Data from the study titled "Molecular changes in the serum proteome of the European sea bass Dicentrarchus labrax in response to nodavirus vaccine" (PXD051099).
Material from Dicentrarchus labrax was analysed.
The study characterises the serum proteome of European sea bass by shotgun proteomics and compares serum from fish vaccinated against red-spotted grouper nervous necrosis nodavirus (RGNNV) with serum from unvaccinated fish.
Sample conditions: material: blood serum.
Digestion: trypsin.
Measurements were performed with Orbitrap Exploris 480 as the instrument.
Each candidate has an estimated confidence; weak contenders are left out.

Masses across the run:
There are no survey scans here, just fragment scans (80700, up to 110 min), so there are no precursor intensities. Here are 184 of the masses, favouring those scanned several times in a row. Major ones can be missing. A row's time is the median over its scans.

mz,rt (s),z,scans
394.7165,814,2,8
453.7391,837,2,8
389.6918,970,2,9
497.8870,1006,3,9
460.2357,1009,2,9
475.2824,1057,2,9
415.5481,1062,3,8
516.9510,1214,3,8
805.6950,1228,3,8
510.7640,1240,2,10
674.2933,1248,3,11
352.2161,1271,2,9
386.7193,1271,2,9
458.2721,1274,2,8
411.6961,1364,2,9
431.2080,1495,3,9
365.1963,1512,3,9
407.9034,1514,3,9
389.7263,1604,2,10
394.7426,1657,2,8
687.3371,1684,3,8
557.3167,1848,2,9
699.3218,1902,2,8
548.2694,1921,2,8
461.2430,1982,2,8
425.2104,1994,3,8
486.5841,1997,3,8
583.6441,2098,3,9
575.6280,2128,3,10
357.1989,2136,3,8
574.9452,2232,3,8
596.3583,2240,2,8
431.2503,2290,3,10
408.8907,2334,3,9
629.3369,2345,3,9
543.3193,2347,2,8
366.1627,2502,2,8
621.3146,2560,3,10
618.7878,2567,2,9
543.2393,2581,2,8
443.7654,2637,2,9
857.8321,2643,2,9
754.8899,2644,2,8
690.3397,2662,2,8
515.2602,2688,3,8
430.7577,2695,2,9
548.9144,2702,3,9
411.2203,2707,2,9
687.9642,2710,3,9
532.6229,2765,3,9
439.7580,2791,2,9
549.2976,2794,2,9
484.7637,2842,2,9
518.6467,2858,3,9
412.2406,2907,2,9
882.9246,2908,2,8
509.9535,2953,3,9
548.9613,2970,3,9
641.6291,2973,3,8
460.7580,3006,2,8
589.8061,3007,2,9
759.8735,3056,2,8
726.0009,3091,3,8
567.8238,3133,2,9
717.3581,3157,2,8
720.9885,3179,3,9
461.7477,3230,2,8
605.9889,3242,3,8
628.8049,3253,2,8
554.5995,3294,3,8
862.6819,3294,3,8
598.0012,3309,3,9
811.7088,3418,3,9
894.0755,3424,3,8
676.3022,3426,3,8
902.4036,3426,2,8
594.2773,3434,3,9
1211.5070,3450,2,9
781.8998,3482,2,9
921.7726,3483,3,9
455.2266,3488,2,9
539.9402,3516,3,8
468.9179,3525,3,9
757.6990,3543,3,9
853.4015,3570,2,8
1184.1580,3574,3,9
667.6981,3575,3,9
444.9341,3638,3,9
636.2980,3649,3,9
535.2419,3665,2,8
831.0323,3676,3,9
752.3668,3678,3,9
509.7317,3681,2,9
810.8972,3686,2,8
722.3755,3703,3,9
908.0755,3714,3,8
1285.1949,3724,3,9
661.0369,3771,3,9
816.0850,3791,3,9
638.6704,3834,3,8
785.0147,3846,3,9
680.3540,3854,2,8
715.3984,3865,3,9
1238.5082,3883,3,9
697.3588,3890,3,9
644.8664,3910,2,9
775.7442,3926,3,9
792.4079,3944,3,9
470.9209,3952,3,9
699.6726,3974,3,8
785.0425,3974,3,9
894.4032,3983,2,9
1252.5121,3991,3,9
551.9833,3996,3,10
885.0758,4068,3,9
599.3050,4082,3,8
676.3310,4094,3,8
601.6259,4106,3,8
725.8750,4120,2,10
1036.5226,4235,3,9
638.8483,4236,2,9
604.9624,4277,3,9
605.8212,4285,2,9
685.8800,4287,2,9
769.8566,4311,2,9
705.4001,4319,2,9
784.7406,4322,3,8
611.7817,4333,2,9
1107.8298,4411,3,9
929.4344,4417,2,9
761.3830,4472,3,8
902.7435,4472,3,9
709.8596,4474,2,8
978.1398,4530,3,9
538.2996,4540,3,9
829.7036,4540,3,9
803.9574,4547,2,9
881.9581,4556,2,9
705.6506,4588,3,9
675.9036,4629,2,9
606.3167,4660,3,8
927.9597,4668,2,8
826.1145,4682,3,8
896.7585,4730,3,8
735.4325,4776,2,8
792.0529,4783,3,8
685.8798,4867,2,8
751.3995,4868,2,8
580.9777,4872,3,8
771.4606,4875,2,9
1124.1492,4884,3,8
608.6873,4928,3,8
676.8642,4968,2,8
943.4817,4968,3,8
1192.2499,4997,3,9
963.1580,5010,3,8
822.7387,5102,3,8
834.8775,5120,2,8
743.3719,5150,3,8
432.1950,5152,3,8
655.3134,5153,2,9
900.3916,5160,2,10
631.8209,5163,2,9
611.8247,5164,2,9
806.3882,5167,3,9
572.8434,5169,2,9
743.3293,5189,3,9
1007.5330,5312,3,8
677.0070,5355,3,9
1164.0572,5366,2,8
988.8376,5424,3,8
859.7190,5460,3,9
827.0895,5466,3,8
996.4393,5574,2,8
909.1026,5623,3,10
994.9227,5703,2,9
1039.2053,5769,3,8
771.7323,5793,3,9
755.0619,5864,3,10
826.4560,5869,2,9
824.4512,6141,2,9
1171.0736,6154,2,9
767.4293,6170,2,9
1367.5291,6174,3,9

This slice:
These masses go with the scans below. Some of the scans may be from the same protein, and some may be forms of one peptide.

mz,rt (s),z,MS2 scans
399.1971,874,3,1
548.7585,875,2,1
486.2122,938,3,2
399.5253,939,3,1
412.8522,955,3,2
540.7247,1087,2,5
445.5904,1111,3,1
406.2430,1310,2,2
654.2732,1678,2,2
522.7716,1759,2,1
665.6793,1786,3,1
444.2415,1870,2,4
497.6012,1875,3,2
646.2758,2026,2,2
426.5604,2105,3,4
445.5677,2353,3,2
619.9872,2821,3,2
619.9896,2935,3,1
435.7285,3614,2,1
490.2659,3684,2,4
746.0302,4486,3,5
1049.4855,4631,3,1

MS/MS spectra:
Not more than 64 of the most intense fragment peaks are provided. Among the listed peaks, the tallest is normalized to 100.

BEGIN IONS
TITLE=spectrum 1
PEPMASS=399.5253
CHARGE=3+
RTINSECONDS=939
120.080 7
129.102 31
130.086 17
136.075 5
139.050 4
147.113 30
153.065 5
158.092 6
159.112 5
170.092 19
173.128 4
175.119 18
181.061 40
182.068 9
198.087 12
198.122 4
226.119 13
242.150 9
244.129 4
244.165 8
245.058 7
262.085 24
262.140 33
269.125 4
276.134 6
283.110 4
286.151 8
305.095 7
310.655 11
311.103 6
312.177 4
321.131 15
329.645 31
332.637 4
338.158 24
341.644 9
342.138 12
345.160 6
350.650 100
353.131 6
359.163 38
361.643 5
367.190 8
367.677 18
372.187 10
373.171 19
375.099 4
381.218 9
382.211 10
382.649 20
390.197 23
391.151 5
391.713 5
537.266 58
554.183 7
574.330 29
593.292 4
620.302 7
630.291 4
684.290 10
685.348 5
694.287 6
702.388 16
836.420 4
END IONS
Assigned peaks: [(147.11, "y1 +K"), (262.14, "y2 +D"), (390.20, "y3 +Q"), (537.27, "y4 +F"), (129.10, "y1-H2O"), (130.09, "y1-NH3"), (244.13, "y2-H2O"), (372.19, "y3-H2O"), (373.17, "y3-NH3"), (620.30, "y5-H2O"), (310.66, "y5-H2O++"), (120.08, "imm F")]
Peptide matches:
- NIGGSETFQDK via the M+1 peak - 90%

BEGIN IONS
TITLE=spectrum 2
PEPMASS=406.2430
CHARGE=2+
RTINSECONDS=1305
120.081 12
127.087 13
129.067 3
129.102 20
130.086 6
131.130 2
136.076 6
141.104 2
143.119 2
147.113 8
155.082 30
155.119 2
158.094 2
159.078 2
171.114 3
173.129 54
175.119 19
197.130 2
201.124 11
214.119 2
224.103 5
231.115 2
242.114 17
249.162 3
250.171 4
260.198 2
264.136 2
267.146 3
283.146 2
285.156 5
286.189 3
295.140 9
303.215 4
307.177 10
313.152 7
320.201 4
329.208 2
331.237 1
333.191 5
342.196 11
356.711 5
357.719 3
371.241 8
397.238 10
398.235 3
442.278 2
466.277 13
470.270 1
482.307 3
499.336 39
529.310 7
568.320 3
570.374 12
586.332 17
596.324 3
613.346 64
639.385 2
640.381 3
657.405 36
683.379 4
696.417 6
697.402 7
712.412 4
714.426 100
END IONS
Assigned peaks: nothing assigned
Peptide matches: no peptide assigned

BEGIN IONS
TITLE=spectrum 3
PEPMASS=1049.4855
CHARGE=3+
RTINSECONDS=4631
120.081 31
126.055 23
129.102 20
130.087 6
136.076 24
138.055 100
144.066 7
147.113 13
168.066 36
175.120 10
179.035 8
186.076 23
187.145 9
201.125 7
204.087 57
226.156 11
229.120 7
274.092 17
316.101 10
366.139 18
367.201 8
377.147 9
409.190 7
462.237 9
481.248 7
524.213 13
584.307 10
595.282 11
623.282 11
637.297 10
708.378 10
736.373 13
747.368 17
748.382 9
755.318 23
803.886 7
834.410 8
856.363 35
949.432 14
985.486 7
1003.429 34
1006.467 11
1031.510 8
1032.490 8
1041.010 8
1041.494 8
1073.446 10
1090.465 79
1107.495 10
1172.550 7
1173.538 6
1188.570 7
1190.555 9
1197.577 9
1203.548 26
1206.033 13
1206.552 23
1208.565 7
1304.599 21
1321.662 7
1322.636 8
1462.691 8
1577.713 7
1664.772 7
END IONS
Assigned peaks: [(147.11, "y1 +K"), (367.20, "y3 +GY"), (481.25, "y4 +N"), (595.28, "y5 +N"), (755.32, "y6 +C(cam)"), (856.36, "y7 +T"), (1003.43, "y8 +F"), (1090.47, "y9 +S"), (1203.55, "y10 +L"), (1304.60, "y11 +T"), (1462.69, "y13 +GT"), (1577.71, "y14 +D"), (1206.03, "y21++"), (229.12, "b2 +LD"), (637.30, "b6"), (736.37, "b7 +V"), (129.10, "y1-H2O"), (130.09, "y1-NH3"), (1073.45, "y9-NH3"), (201.13, "a2"), (708.38, "a7"), (377.15, "internal DGGF"), (409.19, "internal GGFF"), (584.31, "internal PKQET"), (747.37, "internal PKQETY"), (120.08, "imm F"), (136.08, "imm Y")]
Peptide matches:
- LDGGFFVPKQETYSDGTTLSFTC(cam)NNGYK - 99%
Source protein: Sushi domain-containing protein (LOC127362481, A0A8P4GD71)

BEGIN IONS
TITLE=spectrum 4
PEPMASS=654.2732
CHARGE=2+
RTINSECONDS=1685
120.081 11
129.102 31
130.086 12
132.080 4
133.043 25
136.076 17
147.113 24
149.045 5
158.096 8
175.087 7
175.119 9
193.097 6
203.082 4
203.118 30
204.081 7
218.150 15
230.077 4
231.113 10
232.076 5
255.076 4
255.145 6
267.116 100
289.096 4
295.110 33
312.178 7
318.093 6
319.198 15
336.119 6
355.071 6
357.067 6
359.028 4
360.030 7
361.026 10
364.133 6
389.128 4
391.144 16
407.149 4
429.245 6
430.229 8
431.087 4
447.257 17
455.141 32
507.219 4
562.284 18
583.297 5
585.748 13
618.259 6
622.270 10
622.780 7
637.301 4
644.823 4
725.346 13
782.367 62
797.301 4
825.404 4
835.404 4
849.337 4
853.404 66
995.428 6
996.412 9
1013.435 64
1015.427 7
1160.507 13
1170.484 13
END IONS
Assigned peaks: [(147.11, "y1 +K"), (218.15, "y2 +A"), (319.20, "y3 +T"), (447.26, "y4 +Q"), (562.28, "y5 +D"), (725.35, "y6 +Y"), (782.37, "y7 +G"), (853.40, "y8 +A"), (1013.44, "y9 +C(cam)"), (507.22, "y9++"), (1160.51, "y10 +F"), (295.11, "b2 +M(ox)F"), (455.14, "b3 +C(cam)"), (129.10, "y1-H2O"), (130.09, "y1-NH3"), (429.25, "y4-H2O"), (430.23, "y4-NH3"), (995.43, "y9-H2O"), (996.41, "y9-NH3"), (231.11, "b2-CH4SO"), (391.14, "b3-CH4SO"), (267.12, "a2"), (622.27, "prec-CH4SO++"), (204.08, "internal C(cam)A-CO"), (232.08, "internal C(cam)A"), (289.10, "internal C(cam)AG"), (336.12, "internal GYD"), (120.08, "imm F"), (133.04, "imm C(cam)"), (136.08, "imm Y")]
Peptide matches:
- M(ox)FC(cam)AGYDQTAK - 99%
Source protein: coagulation factor Xa (A0A8C4HAE4)

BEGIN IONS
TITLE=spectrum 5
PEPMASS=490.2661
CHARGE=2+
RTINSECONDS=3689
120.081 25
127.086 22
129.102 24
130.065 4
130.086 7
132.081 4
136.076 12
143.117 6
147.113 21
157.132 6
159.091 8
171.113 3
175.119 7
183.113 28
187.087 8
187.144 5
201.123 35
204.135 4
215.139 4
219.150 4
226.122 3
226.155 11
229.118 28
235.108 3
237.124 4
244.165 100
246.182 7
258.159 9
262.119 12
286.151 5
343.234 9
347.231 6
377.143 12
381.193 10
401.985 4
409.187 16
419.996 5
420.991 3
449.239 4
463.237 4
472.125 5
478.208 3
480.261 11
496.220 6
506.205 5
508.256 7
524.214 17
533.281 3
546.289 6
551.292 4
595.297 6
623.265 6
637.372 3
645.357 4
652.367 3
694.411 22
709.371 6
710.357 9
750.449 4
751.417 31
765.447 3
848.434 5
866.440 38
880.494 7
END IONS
Assigned peaks: [(147.11, "y1 +K"), (244.17, "y2 +P"), (343.23, "y3 +V"), (637.37, "y5 +FF"), (751.42, "y7 +GG"), (866.44, "y8 +D"), (229.12, "b2 +LD"), (129.10, "y1-H2O"), (130.09, "y1-NH3"), (226.16, "y2-H2O"), (848.43, "y8-H2O"), (201.12, "a2"), (262.12, "internal GGF"), (377.14, "internal DGGF"), (409.19, "internal GGFF"), (120.08, "imm F")]
Peptide matches:
- LDGGFFVPK - 99%
Source protein: Sushi domain-containing protein (LOC127362481, A0A8P4GD71)

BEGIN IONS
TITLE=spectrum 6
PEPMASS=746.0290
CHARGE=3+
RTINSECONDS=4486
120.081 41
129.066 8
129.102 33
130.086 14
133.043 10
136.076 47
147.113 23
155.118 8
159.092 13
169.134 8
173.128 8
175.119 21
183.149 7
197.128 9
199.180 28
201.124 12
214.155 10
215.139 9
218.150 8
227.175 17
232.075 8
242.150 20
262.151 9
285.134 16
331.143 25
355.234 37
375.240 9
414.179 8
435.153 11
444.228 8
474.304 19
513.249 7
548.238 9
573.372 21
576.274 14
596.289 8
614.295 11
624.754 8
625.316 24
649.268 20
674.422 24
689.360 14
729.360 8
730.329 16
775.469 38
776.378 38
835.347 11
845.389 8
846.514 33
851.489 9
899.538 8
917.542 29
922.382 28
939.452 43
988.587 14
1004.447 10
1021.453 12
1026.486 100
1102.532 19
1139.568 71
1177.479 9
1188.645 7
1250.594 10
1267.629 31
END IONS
Assigned peaks: [(175.12, "y1 +R"), (649.27, "y6"), (835.35, "y7 +W"), (922.38, "y8 +S"), (1021.45, "y9 +V"), (596.29, "y11++ +GI"), (845.39, "b6"), (1102.53, "b9 +VTG"), (120.08, "imm F"), (133.04, "imm C(cam)"), (136.08, "imm Y"), (159.09, "imm W")]
Peptide matches:
- YRNTYFVTGIVSWGEGC(cam)AR - 80%
- other - 20%
Source protein: coagulation factor Xa (A0A8C4HAE4), if the peptide is right

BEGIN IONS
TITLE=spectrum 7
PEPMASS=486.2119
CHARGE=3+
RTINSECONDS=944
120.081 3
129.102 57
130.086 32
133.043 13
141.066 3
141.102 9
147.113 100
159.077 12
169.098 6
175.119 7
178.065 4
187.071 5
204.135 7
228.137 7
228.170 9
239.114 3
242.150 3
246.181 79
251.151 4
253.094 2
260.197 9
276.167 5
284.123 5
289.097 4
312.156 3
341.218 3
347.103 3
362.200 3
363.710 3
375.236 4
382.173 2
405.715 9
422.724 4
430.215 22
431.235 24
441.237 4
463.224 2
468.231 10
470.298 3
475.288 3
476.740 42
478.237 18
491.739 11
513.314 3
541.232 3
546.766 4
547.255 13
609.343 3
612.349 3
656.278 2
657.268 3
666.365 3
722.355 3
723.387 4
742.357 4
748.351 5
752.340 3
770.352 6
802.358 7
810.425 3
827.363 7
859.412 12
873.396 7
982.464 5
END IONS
Assigned peaks: [(175.12, "y1 +R"), (276.17, "y2 +T"), (375.24, "y3 +V"), (609.34, "y5 +PH"), (666.37, "y6 +G"), (723.39, "y7 +G"), (362.20, "y7++"), (810.43, "y8 +S"), (405.72, "y8++"), (463.22, "y9++ +D"), (982.46, "y10 +G"), (491.74, "y10++"), (187.07, "b2 +DA"), (347.10, "b3 +C(cam)"), (546.77, "y11-H2O++"), (547.26, "y11-NH3++"), (159.08, "a2"), (133.04, "imm C(cam)")]
Peptide matches:
- DAC(cam)QGDSGGPHVTR - 90%
Source protein: coagulation factor Xa (A0A8C4HAE4)

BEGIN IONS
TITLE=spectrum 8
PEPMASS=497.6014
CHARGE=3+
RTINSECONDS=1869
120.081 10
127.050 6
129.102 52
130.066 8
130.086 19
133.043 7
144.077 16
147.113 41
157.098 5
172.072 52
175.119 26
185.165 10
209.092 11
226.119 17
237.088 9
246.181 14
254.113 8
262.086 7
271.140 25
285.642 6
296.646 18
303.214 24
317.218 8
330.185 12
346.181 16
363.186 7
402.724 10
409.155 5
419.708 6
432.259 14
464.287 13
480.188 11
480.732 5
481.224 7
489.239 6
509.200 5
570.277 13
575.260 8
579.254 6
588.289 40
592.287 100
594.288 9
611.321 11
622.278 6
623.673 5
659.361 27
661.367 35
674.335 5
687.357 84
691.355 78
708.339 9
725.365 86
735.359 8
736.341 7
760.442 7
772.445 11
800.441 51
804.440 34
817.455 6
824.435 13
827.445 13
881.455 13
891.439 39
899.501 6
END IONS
Assigned peaks: [(175.12, "y1 +R"), (303.21, "y2 +K"), (432.26, "y3 +E"), (592.29, "y4 +C(cam)"), (296.65, "y4++"), (691.36, "y5 +V"), (346.18, "y5++"), (804.44, "y6 +L"), (402.72, "y6++"), (588.29, "b5"), (687.36, "b6 +V"), (800.44, "b7 +L"), (899.50, "b8 +V"), (575.26, "y4-NH3"), (674.34, "y5-NH3"), (570.28, "b5-H2O"), (285.64, "b5-H2O++"), (659.36, "a6"), (772.45, "a7"), (133.04, "imm C(cam)")]
Peptide matches:
- GRWTSVLVC(cam)EKR - 99%
Source protein: Sushi domain-containing protein (LOC127362481, A0A8P4GD71)
Likely co-fragmented peptide: NGVNM(ox)FAVK [z=2] - y1 147.11, b2 172.07, y2 246.18, b3 271.14, y3 317.22, y4 464.29, y5 611.32, y6 725.37, y7 824.44, y8 881.46

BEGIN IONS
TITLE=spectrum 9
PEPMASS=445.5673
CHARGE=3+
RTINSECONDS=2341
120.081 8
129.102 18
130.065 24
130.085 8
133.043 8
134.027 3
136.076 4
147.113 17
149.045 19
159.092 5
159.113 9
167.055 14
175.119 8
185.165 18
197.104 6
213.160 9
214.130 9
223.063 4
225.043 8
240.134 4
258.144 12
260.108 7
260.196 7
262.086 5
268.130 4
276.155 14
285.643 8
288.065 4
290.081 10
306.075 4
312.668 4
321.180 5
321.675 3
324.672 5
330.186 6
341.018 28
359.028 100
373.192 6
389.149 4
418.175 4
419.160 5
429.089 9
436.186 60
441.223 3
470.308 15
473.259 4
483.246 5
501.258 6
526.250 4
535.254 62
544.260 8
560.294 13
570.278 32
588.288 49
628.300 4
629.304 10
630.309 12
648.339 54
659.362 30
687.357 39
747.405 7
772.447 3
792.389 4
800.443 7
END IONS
Relative to scan 8, the neutral mass is about 156.10 Da lighter. The peaks in common include that scan's b5, b6 and b7. Moved by the same mass, divided by the ion's charge: scan 8's y2 to 147.11 (y1 here), y3 to 276.16 (y2 here), y4 to 436.19 (y3 here), y5 to 535.25 (y4 here), y5++ to 268.13 (y4++ here).
Assigned peaks: [(147.11, "y1 +K"), (276.16, "y2 +E"), (436.19, "y3 +C(cam)"), (535.25, "y4 +V"), (268.13, "y4++"), (648.34, "y5 +L"), (324.67, "y5++"), (747.41, "y6 +V"), (214.13, "b2 +GR"), (501.26, "b4 +WT"), (588.29, "b5 +S"), (687.36, "b6 +V"), (800.44, "b7 +L"), (129.10, "y1-H2O"), (130.09, "y1-NH3"), (258.14, "y2-H2O"), (418.18, "y3-H2O"), (419.16, "y3-NH3"), (197.10, "b2-NH3"), (483.25, "b4-H2O"), (570.28, "b5-H2O"), (285.64, "b5-H2O++"), (473.26, "a4"), (560.29, "a5"), (659.36, "a6"), (772.45, "a7"), (185.17, "internal VL-CO"), (213.16, "internal VL"), (260.11, "internal VC(cam)"), (262.09, "internal C(cam)E-CO"), (290.08, "internal C(cam)E"), (373.19, "internal LVC(cam)"), (389.15, "internal VC(cam)E"), (133.04, "imm C(cam)"), (159.09, "imm W")]
Peptide matches:
- GRWTSVLVC(cam)EK - 99%
Source protein: Sushi domain-containing protein (LOC127362481, A0A8P4GD71)

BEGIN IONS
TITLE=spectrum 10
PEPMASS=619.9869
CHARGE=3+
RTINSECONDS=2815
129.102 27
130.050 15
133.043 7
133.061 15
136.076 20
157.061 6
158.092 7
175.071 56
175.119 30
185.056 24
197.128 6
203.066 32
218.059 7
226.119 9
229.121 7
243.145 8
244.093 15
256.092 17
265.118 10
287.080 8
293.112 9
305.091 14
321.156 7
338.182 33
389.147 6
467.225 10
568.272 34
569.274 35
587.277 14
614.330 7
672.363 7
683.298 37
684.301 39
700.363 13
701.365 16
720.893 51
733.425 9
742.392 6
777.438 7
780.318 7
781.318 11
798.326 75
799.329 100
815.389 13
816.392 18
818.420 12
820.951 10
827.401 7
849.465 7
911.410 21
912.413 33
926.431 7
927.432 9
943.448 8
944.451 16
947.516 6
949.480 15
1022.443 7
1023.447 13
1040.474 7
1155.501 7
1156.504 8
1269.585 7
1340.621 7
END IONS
Assigned peaks: [(175.12, "y1 +R"), (672.36, "y12++"), (720.89, "y13++ +P"), (777.44, "y14++ +L"), (820.95, "y15++ +S"), (849.47, "y16++ +G"), (218.06, "b2 +C(cam)G"), (305.09, "b3 +S"), (158.09, "y1-NH3"), (700.36, "y6-H2O"), (287.08, "b3-H2O"), (133.04, "a1")]
Peptide matches:
- C(cam)GSLPVVRDGVVVETDR - 90%
Source protein: Sushi domain-containing protein (LOC127362481, A0A8P4GD71)
Likely co-fragmented peptide: DSANKALDQLDDTEYR [z=3] - b2 203.07, y2 338.18, y3 467.23, y4 568.27, b6 587.28, y5 683.30, y6 798.33, b8 815.39, y7 911.41, b9 943.45

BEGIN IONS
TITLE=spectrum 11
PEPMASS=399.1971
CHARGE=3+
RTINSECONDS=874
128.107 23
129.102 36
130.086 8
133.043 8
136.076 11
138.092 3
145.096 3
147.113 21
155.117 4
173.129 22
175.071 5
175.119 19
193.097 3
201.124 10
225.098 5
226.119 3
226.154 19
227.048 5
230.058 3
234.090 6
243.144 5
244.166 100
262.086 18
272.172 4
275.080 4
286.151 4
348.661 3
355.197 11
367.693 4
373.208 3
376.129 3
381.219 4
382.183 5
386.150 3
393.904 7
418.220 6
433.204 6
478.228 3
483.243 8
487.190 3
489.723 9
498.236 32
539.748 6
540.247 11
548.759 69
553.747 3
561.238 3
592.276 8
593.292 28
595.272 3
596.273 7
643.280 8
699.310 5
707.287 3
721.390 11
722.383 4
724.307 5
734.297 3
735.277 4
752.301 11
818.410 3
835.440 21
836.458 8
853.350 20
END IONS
Assigned peaks: [(147.11, "y1 +K"), (244.17, "y2 +P"), (373.21, "y3 +E"), (593.29, "y5 +GY"), (721.39, "y6 +K"), (835.44, "y7 +N"), (418.22, "y7++"), (498.24, "y8++ +C(cam)"), (548.76, "y9++ +T"), (201.12, "b2 +VT"), (129.10, "y1-H2O"), (130.09, "y1-NH3"), (226.15, "y2-H2O"), (355.20, "y3-H2O"), (818.41, "y7-NH3"), (489.72, "y8-NH3++"), (539.75, "y9-H2O++"), (540.25, "y9-NH3++"), (643.28, "b6-NH3"), (173.13, "a2"), (234.09, "internal TC(cam)-CO"), (243.14, "internal NK"), (262.09, "internal TC(cam)"), (275.08, "internal C(cam)N"), (376.13, "internal TC(cam)N"), (478.23, "internal KGYE"), (133.04, "imm C(cam)"), (136.08, "imm Y")]
Peptide matches:
- VTC(cam)NKGYEPK - 99%
Source protein: Sushi domain-containing protein (LOC127362481, A0A8P4GD71)

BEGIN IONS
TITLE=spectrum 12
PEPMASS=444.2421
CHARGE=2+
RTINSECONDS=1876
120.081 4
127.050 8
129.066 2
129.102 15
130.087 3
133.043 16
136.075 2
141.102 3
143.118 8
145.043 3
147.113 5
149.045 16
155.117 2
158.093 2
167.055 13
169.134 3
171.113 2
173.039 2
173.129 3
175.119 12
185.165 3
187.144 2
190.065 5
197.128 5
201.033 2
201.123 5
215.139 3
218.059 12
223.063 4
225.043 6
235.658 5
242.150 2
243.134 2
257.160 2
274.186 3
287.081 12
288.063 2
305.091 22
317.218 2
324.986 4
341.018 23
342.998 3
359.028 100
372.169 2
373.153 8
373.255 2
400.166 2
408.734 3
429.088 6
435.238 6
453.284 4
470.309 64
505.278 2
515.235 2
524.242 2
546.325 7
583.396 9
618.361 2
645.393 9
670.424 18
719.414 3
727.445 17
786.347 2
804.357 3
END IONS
Relative to scan 10, this peptide measures about 970.47 Da lighter. The peaks in common include scan 10's b2, b3 and y1. Moved by the same mass, divided by the ion's charge: that scan's y13++ to 235.66 (y4++ here).
Assigned peaks: [(175.12, "y1 +R"), (274.19, "y2 +V"), (373.26, "y3 +V"), (470.31, "y4 +P"), (235.66, "y4++"), (583.40, "y5 +L"), (670.42, "y6 +S"), (727.45, "y7 +G"), (218.06, "b2 +C(cam)G"), (305.09, "b3 +S"), (158.09, "y1-NH3"), (257.16, "y2-NH3"), (453.28, "y4-NH3"), (287.08, "b3-H2O"), (400.17, "b4-H2O"), (133.04, "a1"), (190.07, "a2"), (435.24, "prec-H2O++"), (169.13, "internal PV-CO"), (173.13, "internal SL-CO"), (197.13, "internal PV"), (201.12, "internal SL")]
Peptide matches:
- C(cam)GSLPVVR - 99%
Source protein: Sushi domain-containing protein (LOC127362481, A0A8P4GD71)

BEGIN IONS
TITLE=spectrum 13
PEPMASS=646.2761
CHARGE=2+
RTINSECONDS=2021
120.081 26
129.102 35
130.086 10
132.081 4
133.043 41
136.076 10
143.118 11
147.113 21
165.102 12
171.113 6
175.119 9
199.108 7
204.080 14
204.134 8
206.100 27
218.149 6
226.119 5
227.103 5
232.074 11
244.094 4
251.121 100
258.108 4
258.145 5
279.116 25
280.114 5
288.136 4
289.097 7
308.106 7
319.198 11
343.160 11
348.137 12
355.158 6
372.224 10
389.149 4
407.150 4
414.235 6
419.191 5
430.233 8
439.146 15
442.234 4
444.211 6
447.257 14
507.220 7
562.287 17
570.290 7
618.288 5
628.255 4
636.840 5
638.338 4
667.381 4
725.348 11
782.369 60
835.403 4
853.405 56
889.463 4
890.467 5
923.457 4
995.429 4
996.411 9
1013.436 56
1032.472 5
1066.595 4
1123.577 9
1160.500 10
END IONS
Compared with scan 4, the neutral mass is about 15.99 Da lighter. Shared peaks include that scan's y4, y5, y6, y7, y8, y9, y9++ and y10. Shifted by that mass: that scan's b2 to 279.12, b3 to 439.15.
Assigned peaks: [(147.11, "y1 +K"), (218.15, "y2 +A"), (319.20, "y3 +T"), (447.26, "y4 +Q"), (562.29, "y5 +D"), (725.35, "y6 +Y"), (782.37, "y7 +G"), (853.41, "y8 +A"), (1013.44, "y9 +C(cam)"), (507.22, "y9++"), (1160.50, "y10 +F"), (279.12, "b2 +MF"), (439.15, "b3 +C(cam)"), (129.10, "y1-H2O"), (130.09, "y1-NH3"), (430.23, "y4-NH3"), (835.40, "y8-H2O"), (995.43, "y9-H2O"), (996.41, "y9-NH3"), (251.12, "a2"), (204.08, "internal C(cam)A-CO"), (232.07, "internal C(cam)A"), (244.09, "internal DQ"), (289.10, "internal C(cam)AG"), (308.11, "internal FC(cam)"), (120.08, "imm F"), (133.04, "imm C(cam)"), (136.08, "imm Y")]
Peptide matches:
- MFC(cam)AGYDQTAK - 99%
Source protein: coagulation factor Xa (A0A8C4HAE4)

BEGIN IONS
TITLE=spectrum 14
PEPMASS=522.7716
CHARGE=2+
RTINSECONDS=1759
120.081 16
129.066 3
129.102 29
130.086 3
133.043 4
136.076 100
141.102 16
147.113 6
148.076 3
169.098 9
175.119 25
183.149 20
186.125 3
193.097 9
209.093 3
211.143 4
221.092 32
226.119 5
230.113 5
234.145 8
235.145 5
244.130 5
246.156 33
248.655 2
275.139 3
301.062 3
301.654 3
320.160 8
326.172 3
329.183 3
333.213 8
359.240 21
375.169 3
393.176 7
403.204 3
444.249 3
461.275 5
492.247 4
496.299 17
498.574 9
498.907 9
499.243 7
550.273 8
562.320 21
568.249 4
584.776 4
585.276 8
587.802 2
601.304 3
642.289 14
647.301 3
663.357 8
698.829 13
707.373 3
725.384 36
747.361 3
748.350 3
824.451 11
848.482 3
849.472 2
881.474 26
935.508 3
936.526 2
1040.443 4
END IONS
Assigned peaks: [(147.11, "y1 +K"), (234.15, "y2 +S"), (333.21, "y3 +V"), (461.28, "y4 +Q"), (562.32, "y5 +T"), (725.38, "y6 +Y"), (824.45, "y7 +V"), (881.47, "y8 +G"), (221.09, "b2 +YG"), (320.16, "b3 +V"), (129.10, "y1-H2O"), (130.09, "y1-NH3"), (444.25, "y4-NH3"), (707.37, "y6-H2O"), (193.10, "a2"), (230.11, "internal TQ"), (329.18, "internal TQV"), (375.17, "internal YTQ-H2O"), (393.18, "internal YTQ"), (492.25, "internal VYTQ"), (136.08, "imm Y")]
Peptide matches:
- YGVYTQVSK - 99%
Source protein: coagulation factor Xa (A0A8C4HAE4)

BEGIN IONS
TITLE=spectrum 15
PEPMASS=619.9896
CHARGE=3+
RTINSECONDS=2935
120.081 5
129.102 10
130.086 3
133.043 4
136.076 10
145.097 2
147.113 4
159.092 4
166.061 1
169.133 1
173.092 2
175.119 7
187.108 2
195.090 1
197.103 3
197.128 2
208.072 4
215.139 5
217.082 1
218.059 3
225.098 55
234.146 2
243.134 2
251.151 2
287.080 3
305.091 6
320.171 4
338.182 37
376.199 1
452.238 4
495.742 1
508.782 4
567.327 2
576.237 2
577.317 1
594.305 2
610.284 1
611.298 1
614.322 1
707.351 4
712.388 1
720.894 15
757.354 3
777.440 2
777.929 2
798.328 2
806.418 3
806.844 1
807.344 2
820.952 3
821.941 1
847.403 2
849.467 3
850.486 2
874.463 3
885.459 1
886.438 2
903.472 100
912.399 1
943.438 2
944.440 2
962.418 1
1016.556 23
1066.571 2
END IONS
Same precursor as scan 10, but 2 min later. The peaks in common include that scan's b2, b3, y1, y13++, y14++, y15++ and y16++.
Assigned peaks: [(175.12, "y1 +R"), (874.46, "y8"), (720.89, "y13++"), (777.44, "y14++ +L"), (820.95, "y15++ +S"), (849.47, "y16++ +G"), (218.06, "b2 +C(cam)G"), (305.09, "b3 +S"), (287.08, "b3-H2O"), (133.04, "a1")]
Peptide matches:
- C(cam)GSLPVVRDGVVVETDR - 90%
Source protein: Sushi domain-containing protein (LOC127362481, A0A8P4GD71)

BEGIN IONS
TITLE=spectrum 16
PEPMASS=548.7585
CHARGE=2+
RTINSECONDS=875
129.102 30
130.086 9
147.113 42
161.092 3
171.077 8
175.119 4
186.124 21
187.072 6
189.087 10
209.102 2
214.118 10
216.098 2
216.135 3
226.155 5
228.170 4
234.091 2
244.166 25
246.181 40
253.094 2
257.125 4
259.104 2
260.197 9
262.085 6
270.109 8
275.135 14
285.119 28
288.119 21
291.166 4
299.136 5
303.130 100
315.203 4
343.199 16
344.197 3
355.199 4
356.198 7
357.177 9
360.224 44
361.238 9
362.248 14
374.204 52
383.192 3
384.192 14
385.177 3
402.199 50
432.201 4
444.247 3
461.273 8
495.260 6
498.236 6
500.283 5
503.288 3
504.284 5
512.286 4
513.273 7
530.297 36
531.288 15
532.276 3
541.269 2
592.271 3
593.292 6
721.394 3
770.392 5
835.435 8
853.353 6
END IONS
Compared with scan 11, this peptide measures about 99.07 Da lighter. Recurring here: scan 11's y1, y2, y5, y6, y7 and y8++.
Assigned peaks: [(147.11, "y1 +K"), (244.17, "y2 +P"), (593.29, "y5 +GYE"), (721.39, "y6 +K"), (835.44, "y7 +N"), (498.24, "y8++ +C(cam)"), (262.09, "b2 +TC(cam)"), (853.35, "b7"), (129.10, "y1-H2O"), (130.09, "y1-NH3"), (226.16, "y2-H2O"), (355.20, "y3-H2O"), (234.09, "a2")]
Peptide matches:
- TC(cam)NKGYEPK - 90%
Source protein: Sushi domain-containing protein (LOC127362481, A0A8P4GD71)

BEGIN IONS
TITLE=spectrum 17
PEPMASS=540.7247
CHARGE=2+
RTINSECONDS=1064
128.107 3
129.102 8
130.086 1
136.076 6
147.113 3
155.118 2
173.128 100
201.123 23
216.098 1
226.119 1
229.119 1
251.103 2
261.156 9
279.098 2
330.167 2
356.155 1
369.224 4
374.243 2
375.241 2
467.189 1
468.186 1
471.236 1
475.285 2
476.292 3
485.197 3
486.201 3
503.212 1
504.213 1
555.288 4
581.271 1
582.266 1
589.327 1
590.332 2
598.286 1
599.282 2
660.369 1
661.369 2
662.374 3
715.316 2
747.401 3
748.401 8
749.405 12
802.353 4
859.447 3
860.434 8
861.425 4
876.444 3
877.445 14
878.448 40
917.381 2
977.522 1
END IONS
Assigned peaks: [(369.22, "y3 +PPR"), (555.29, "y5 +GE"), (715.32, "y6 +C(cam)"), (802.35, "y7 +S"), (917.38, "y8 +D"), (279.10, "b2 +YD"), (251.10, "a2"), (136.08, "imm Y")]
Peptide matches:
- YDSC(cam)GEPPR - 90%
Source protein: Sushi domain-containing protein (LOC127362481, A0A8P4GD71)

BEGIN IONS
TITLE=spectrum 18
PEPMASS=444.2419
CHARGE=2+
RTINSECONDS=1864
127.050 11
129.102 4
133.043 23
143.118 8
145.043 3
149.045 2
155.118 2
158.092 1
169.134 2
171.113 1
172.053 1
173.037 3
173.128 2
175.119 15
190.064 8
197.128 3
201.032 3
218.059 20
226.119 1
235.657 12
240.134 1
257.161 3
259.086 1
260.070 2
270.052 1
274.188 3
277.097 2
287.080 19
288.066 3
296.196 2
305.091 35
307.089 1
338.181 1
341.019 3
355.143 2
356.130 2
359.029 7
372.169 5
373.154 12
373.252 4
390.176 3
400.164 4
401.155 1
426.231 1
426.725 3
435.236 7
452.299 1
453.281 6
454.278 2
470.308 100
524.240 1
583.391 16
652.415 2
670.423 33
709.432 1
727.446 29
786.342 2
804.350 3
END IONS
Same precursor as scan 12 and at about the same time. Recurring here: that scan's y1, y2, y3, y4, y4++, y5, y6 and y7.
Assigned peaks: [(175.12, "y1 +R"), (274.19, "y2 +V"), (373.25, "y3 +V"), (470.31, "y4 +P"), (235.66, "y4++"), (583.39, "y5 +L"), (670.42, "y6 +S"), (727.45, "y7 +G"), (218.06, "b2 +C(cam)G"), (305.09, "b3 +S"), (158.09, "y1-NH3"), (257.16, "y2-NH3"), (452.30, "y4-H2O"), (453.28, "y4-NH3"), (652.42, "y6-H2O"), (709.43, "y7-H2O"), (287.08, "b3-H2O"), (400.16, "b4-H2O"), (133.04, "a1"), (190.06, "a2"), (277.10, "a3"), (435.24, "prec-H2O++"), (169.13, "internal PV-CO"), (197.13, "internal PV"), (296.20, "internal PVV")]
Peptide matches:
- C(cam)GSLPVVR - 99%
Source protein: Sushi domain-containing protein (LOC127362481, A0A8P4GD71)

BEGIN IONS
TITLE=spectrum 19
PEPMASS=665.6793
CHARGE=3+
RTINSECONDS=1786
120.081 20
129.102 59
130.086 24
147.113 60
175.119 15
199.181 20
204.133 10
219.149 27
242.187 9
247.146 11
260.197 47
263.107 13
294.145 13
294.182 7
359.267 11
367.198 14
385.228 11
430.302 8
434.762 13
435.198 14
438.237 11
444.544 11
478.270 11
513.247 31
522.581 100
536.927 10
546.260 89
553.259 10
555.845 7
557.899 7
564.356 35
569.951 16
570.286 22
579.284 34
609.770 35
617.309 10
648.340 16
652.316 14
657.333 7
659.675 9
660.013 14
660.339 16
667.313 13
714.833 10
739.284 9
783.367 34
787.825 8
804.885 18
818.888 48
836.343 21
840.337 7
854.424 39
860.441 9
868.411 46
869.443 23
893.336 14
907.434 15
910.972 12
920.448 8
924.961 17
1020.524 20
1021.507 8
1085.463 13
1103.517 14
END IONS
Assigned peaks: [(147.11, "y1 +K"), (260.20, "y2 +I"), (359.27, "y3 +V"), (430.30, "y4 +A"), (564.36, "y10++"), (435.20, "b3 +RYD"), (739.28, "b6 +SC(cam)G"), (609.77, "b10++"), (714.83, "b12++ +IP"), (783.37, "b13++ +H"), (818.89, "b14++ +A"), (924.96, "b16++ +VI"), (129.10, "y1-H2O"), (130.09, "y1-NH3"), (242.19, "y2-H2O"), (555.85, "y10-NH3++"), (659.68, "prec-H2O+++"), (660.01, "prec-H2O+++ iso1")]
Peptide matches:
- RYDSC(cam)GEPPRIPHAVIK - 99%
Source protein: Sushi domain-containing protein (LOC127362481, A0A8P4GD71)

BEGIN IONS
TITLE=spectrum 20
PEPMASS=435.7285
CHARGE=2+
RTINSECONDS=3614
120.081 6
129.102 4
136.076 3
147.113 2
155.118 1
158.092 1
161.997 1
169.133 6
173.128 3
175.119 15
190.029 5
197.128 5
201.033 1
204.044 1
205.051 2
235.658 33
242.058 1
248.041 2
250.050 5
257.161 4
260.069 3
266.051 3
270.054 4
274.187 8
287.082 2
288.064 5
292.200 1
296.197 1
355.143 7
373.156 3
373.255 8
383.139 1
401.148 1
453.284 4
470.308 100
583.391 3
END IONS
Relative to scan 18, this peptide measures about 17.03 Da lighter. Recurring here: that scan's y1, y2, y3, y4, y4++ and y5. Moved by the same mass: scan 18's b2 to 201.03, b3 to 288.06.
Assigned peaks: [(175.12, "y1 +R"), (274.19, "y2 +V"), (373.26, "y3 +V"), (470.31, "y4 +P"), (235.66, "y4++"), (583.39, "y5 +L"), (292.20, "y5++"), (201.03, "b2 +C(pyrocam)G"), (288.06, "b3 +S"), (401.15, "b4 +L"), (158.09, "y1-NH3"), (257.16, "y2-NH3"), (453.28, "y4-NH3"), (270.05, "b3-H2O"), (383.14, "b4-H2O"), (260.07, "a3"), (373.16, "a4"), (169.13, "internal PV-CO"), (197.13, "internal PV"), (296.20, "internal PVV")]
Peptide matches:
- C(pyrocam)GSLPVVR - 75%
- other - 25%
Source protein: Sushi domain-containing protein (LOC127362481, A0A8P4GD71), if the peptide is right

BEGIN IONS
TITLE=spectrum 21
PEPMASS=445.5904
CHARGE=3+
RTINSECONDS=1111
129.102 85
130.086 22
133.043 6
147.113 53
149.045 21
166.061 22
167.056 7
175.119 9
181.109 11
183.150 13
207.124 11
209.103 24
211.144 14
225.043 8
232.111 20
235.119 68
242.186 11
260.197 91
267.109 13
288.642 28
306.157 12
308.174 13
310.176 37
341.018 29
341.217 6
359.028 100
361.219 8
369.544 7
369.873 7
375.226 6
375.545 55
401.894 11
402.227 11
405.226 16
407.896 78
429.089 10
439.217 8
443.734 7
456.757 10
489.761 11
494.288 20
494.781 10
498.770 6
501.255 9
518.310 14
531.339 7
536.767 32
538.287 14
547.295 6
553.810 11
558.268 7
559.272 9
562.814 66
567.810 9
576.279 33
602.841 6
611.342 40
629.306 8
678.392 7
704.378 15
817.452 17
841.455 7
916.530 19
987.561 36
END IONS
Assigned peaks: [(147.11, "y1 +K"), (310.18, "y2 +Y"), (439.22, "y3 +E"), (576.28, "y4 +H"), (288.64, "y4++"), (704.38, "y5 +K"), (817.45, "y6 +I"), (916.53, "y7 +V"), (987.56, "y8 +A"), (494.29, "y8++"), (562.81, "y9++ +H"), (375.55, "y9+++"), (611.34, "y10++ +P"), (407.90, "y10+++"), (211.14, "b2 +IP"), (518.31, "b5 +HAV"), (129.10, "y1-H2O"), (130.09, "y1-NH3"), (558.27, "y4-H2O"), (553.81, "y9-H2O++"), (183.15, "a2"), (306.16, "internal PHA"), (308.17, "internal HAV"), (405.23, "internal PHAV")]
Peptide matches:
- IPHAVIKHEYK - 99%
Source protein: Sushi domain-containing protein (LOC127362481, A0A8P4GD71)

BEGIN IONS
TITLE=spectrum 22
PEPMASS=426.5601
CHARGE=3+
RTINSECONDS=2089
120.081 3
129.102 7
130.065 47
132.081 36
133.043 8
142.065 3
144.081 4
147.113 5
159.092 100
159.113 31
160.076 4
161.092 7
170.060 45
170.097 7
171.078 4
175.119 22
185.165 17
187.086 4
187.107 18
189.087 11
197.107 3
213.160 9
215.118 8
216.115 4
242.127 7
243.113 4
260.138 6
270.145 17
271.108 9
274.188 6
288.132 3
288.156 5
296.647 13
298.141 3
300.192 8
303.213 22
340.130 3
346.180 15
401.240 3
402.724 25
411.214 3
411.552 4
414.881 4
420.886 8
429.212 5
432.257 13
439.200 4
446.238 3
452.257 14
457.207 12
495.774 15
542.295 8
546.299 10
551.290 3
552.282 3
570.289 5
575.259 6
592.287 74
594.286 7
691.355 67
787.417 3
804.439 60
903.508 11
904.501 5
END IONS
Relative to scan 8, the neutral mass is about 213.12 Da lighter. Shared peaks include scan 8's y2, y3, y4, y4++, y5, y5++, y6 and y6++.
Assigned peaks: [(175.12, "y1 +R"), (303.21, "y2 +K"), (432.26, "y3 +E"), (592.29, "y4 +C(cam)"), (296.65, "y4++"), (691.36, "y5 +V"), (346.18, "y5++"), (804.44, "y6 +L"), (402.72, "y6++"), (903.51, "y7 +V"), (452.26, "y7++"), (495.77, "y8++ +S"), (546.30, "y9++ +T"), (288.13, "b2 +WT"), (552.28, "b9++"), (575.26, "y4-NH3"), (787.42, "y6-NH3"), (260.14, "a2"), (420.89, "prec-NH3+++"), (159.11, "internal SV-CO"), (161.09, "internal TS-CO"), (171.08, "internal TS-H2O"), (185.17, "internal VL-CO"), (187.11, "internal SV"), (189.09, "internal TS"), (213.16, "internal VL"), (270.15, "internal TSV-H2O"), (288.16, "internal TSV"), (300.19, "internal SVL"), (401.24, "internal TSVL"), (133.04, "imm C(cam)"), (159.09, "imm W")]
Peptide matches:
- WTSVLVC(cam)EKR - 99%
Source protein: Sushi domain-containing protein (LOC127362481, A0A8P4GD71)

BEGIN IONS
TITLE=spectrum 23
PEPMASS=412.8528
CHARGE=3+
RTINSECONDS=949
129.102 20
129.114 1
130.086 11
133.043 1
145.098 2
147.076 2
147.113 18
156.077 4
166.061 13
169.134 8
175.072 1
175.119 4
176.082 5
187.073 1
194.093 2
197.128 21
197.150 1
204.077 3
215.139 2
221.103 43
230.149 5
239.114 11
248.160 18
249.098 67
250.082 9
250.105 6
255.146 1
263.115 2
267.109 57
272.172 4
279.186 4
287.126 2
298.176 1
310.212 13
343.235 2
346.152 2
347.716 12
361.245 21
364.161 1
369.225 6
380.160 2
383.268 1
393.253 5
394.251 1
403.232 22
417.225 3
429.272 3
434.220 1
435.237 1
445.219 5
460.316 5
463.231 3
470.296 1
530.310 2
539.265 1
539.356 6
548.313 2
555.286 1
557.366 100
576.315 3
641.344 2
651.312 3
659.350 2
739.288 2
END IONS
Assigned peaks: [(175.12, "y1 +R"), (272.17, "y2 +P"), (369.23, "y3 +P"), (555.29, "y5 +GE"), (739.29, "b6"), (255.15, "y2-NH3"), (129.11, "a1"), (133.04, "imm C(cam)")]
Peptide matches:
- RYDSC(cam)GEPPR - 90%
Source protein: Sushi domain-containing protein (LOC127362481, A0A8P4GD71)
Likely co-fragmented peptide: EHPVLTK [z=2] - y1 147.11, y2 248.16, b2 267.11, y3 361.25, b3 364.16, y4 460.32, b4 463.23, y5 557.37, b5 576.32

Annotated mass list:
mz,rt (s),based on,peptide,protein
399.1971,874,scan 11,VTC(cam)NKGYEPK,Sushi domain-containing protein (A0A8P4GD71)
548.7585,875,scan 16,TC(cam)NKGYEPK,Sushi domain-containing protein (A0A8P4GD71)
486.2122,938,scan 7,DAC(cam)QGDSGGPHVTR,coagulation factor Xa (A0A8C4HAE4)
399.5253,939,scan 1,NIGGSETFQDK via the M+1 peak,-
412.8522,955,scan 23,RYDSC(cam)GEPPR,Sushi domain-containing protein (A0A8P4GD71)
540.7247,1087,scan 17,YDSC(cam)GEPPR,Sushi domain-containing protein (A0A8P4GD71)
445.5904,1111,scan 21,IPHAVIKHEYK,Sushi domain-containing protein (A0A8P4GD71)
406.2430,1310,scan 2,unknown,-
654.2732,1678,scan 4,M(ox)FC(cam)AGYDQTAK,coagulation factor Xa (A0A8C4HAE4)
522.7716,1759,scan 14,YGVYTQVSK,coagulation factor Xa (A0A8C4HAE4)
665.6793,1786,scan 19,RYDSC(cam)GEPPRIPHAVIK,Sushi domain-containing protein (A0A8P4GD71)
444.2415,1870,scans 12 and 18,C(cam)GSLPVVR,Sushi domain-containing protein (A0A8P4GD71)
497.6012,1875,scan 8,GRWTSVLVC(cam)EKR,Sushi domain-containing protein (A0A8P4GD71)
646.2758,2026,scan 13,MFC(cam)AGYDQTAK,coagulation factor Xa (A0A8C4HAE4)
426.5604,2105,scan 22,WTSVLVC(cam)EKR,Sushi domain-containing protein (A0A8P4GD71)
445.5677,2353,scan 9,GRWTSVLVC(cam)EK,Sushi domain-containing protein (A0A8P4GD71)
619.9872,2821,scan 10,C(cam)GSLPVVRDGVVVETDR,Sushi domain-containing protein (A0A8P4GD71)
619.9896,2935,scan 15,C(cam)GSLPVVRDGVVVETDR,Sushi domain-containing protein (A0A8P4GD71)
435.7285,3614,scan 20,C(pyrocam)GSLPVVR (uncertain),"Sushi domain-containing protein (A0A8P4GD71), if the peptide is right"
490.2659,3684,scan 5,LDGGFFVPK,Sushi domain-containing protein (A0A8P4GD71)
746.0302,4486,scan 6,YRNTYFVTGIVSWGEGC(cam)AR (uncertain),"coagulation factor Xa (A0A8C4HAE4), if the peptide is right"
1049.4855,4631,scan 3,LDGGFFVPKQETYSDGTTLSFTC(cam)NNGYK,Sushi domain-containing protein (A0A8P4GD71)

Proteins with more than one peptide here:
- Scans 3, 5, 8, 9, 10, 11, 12, 15, 16, 17, 18, 19, 21, 22 and 23: 13 peptides of Sushi domain-containing protein (LOC127362481, A0A8P4GD71). These scans cover residues 32-59, 114-123, 134-165 and 259-275 of its 382 residues. Scan 20 may belong here too.
- Scans 4, 7, 13 and 14: 3 peptides of coagulation factor Xa (A0A8C4HAE4). These scans cover residues 402-426 and 449-457 of its 491 residues. Scan 6 may belong here too.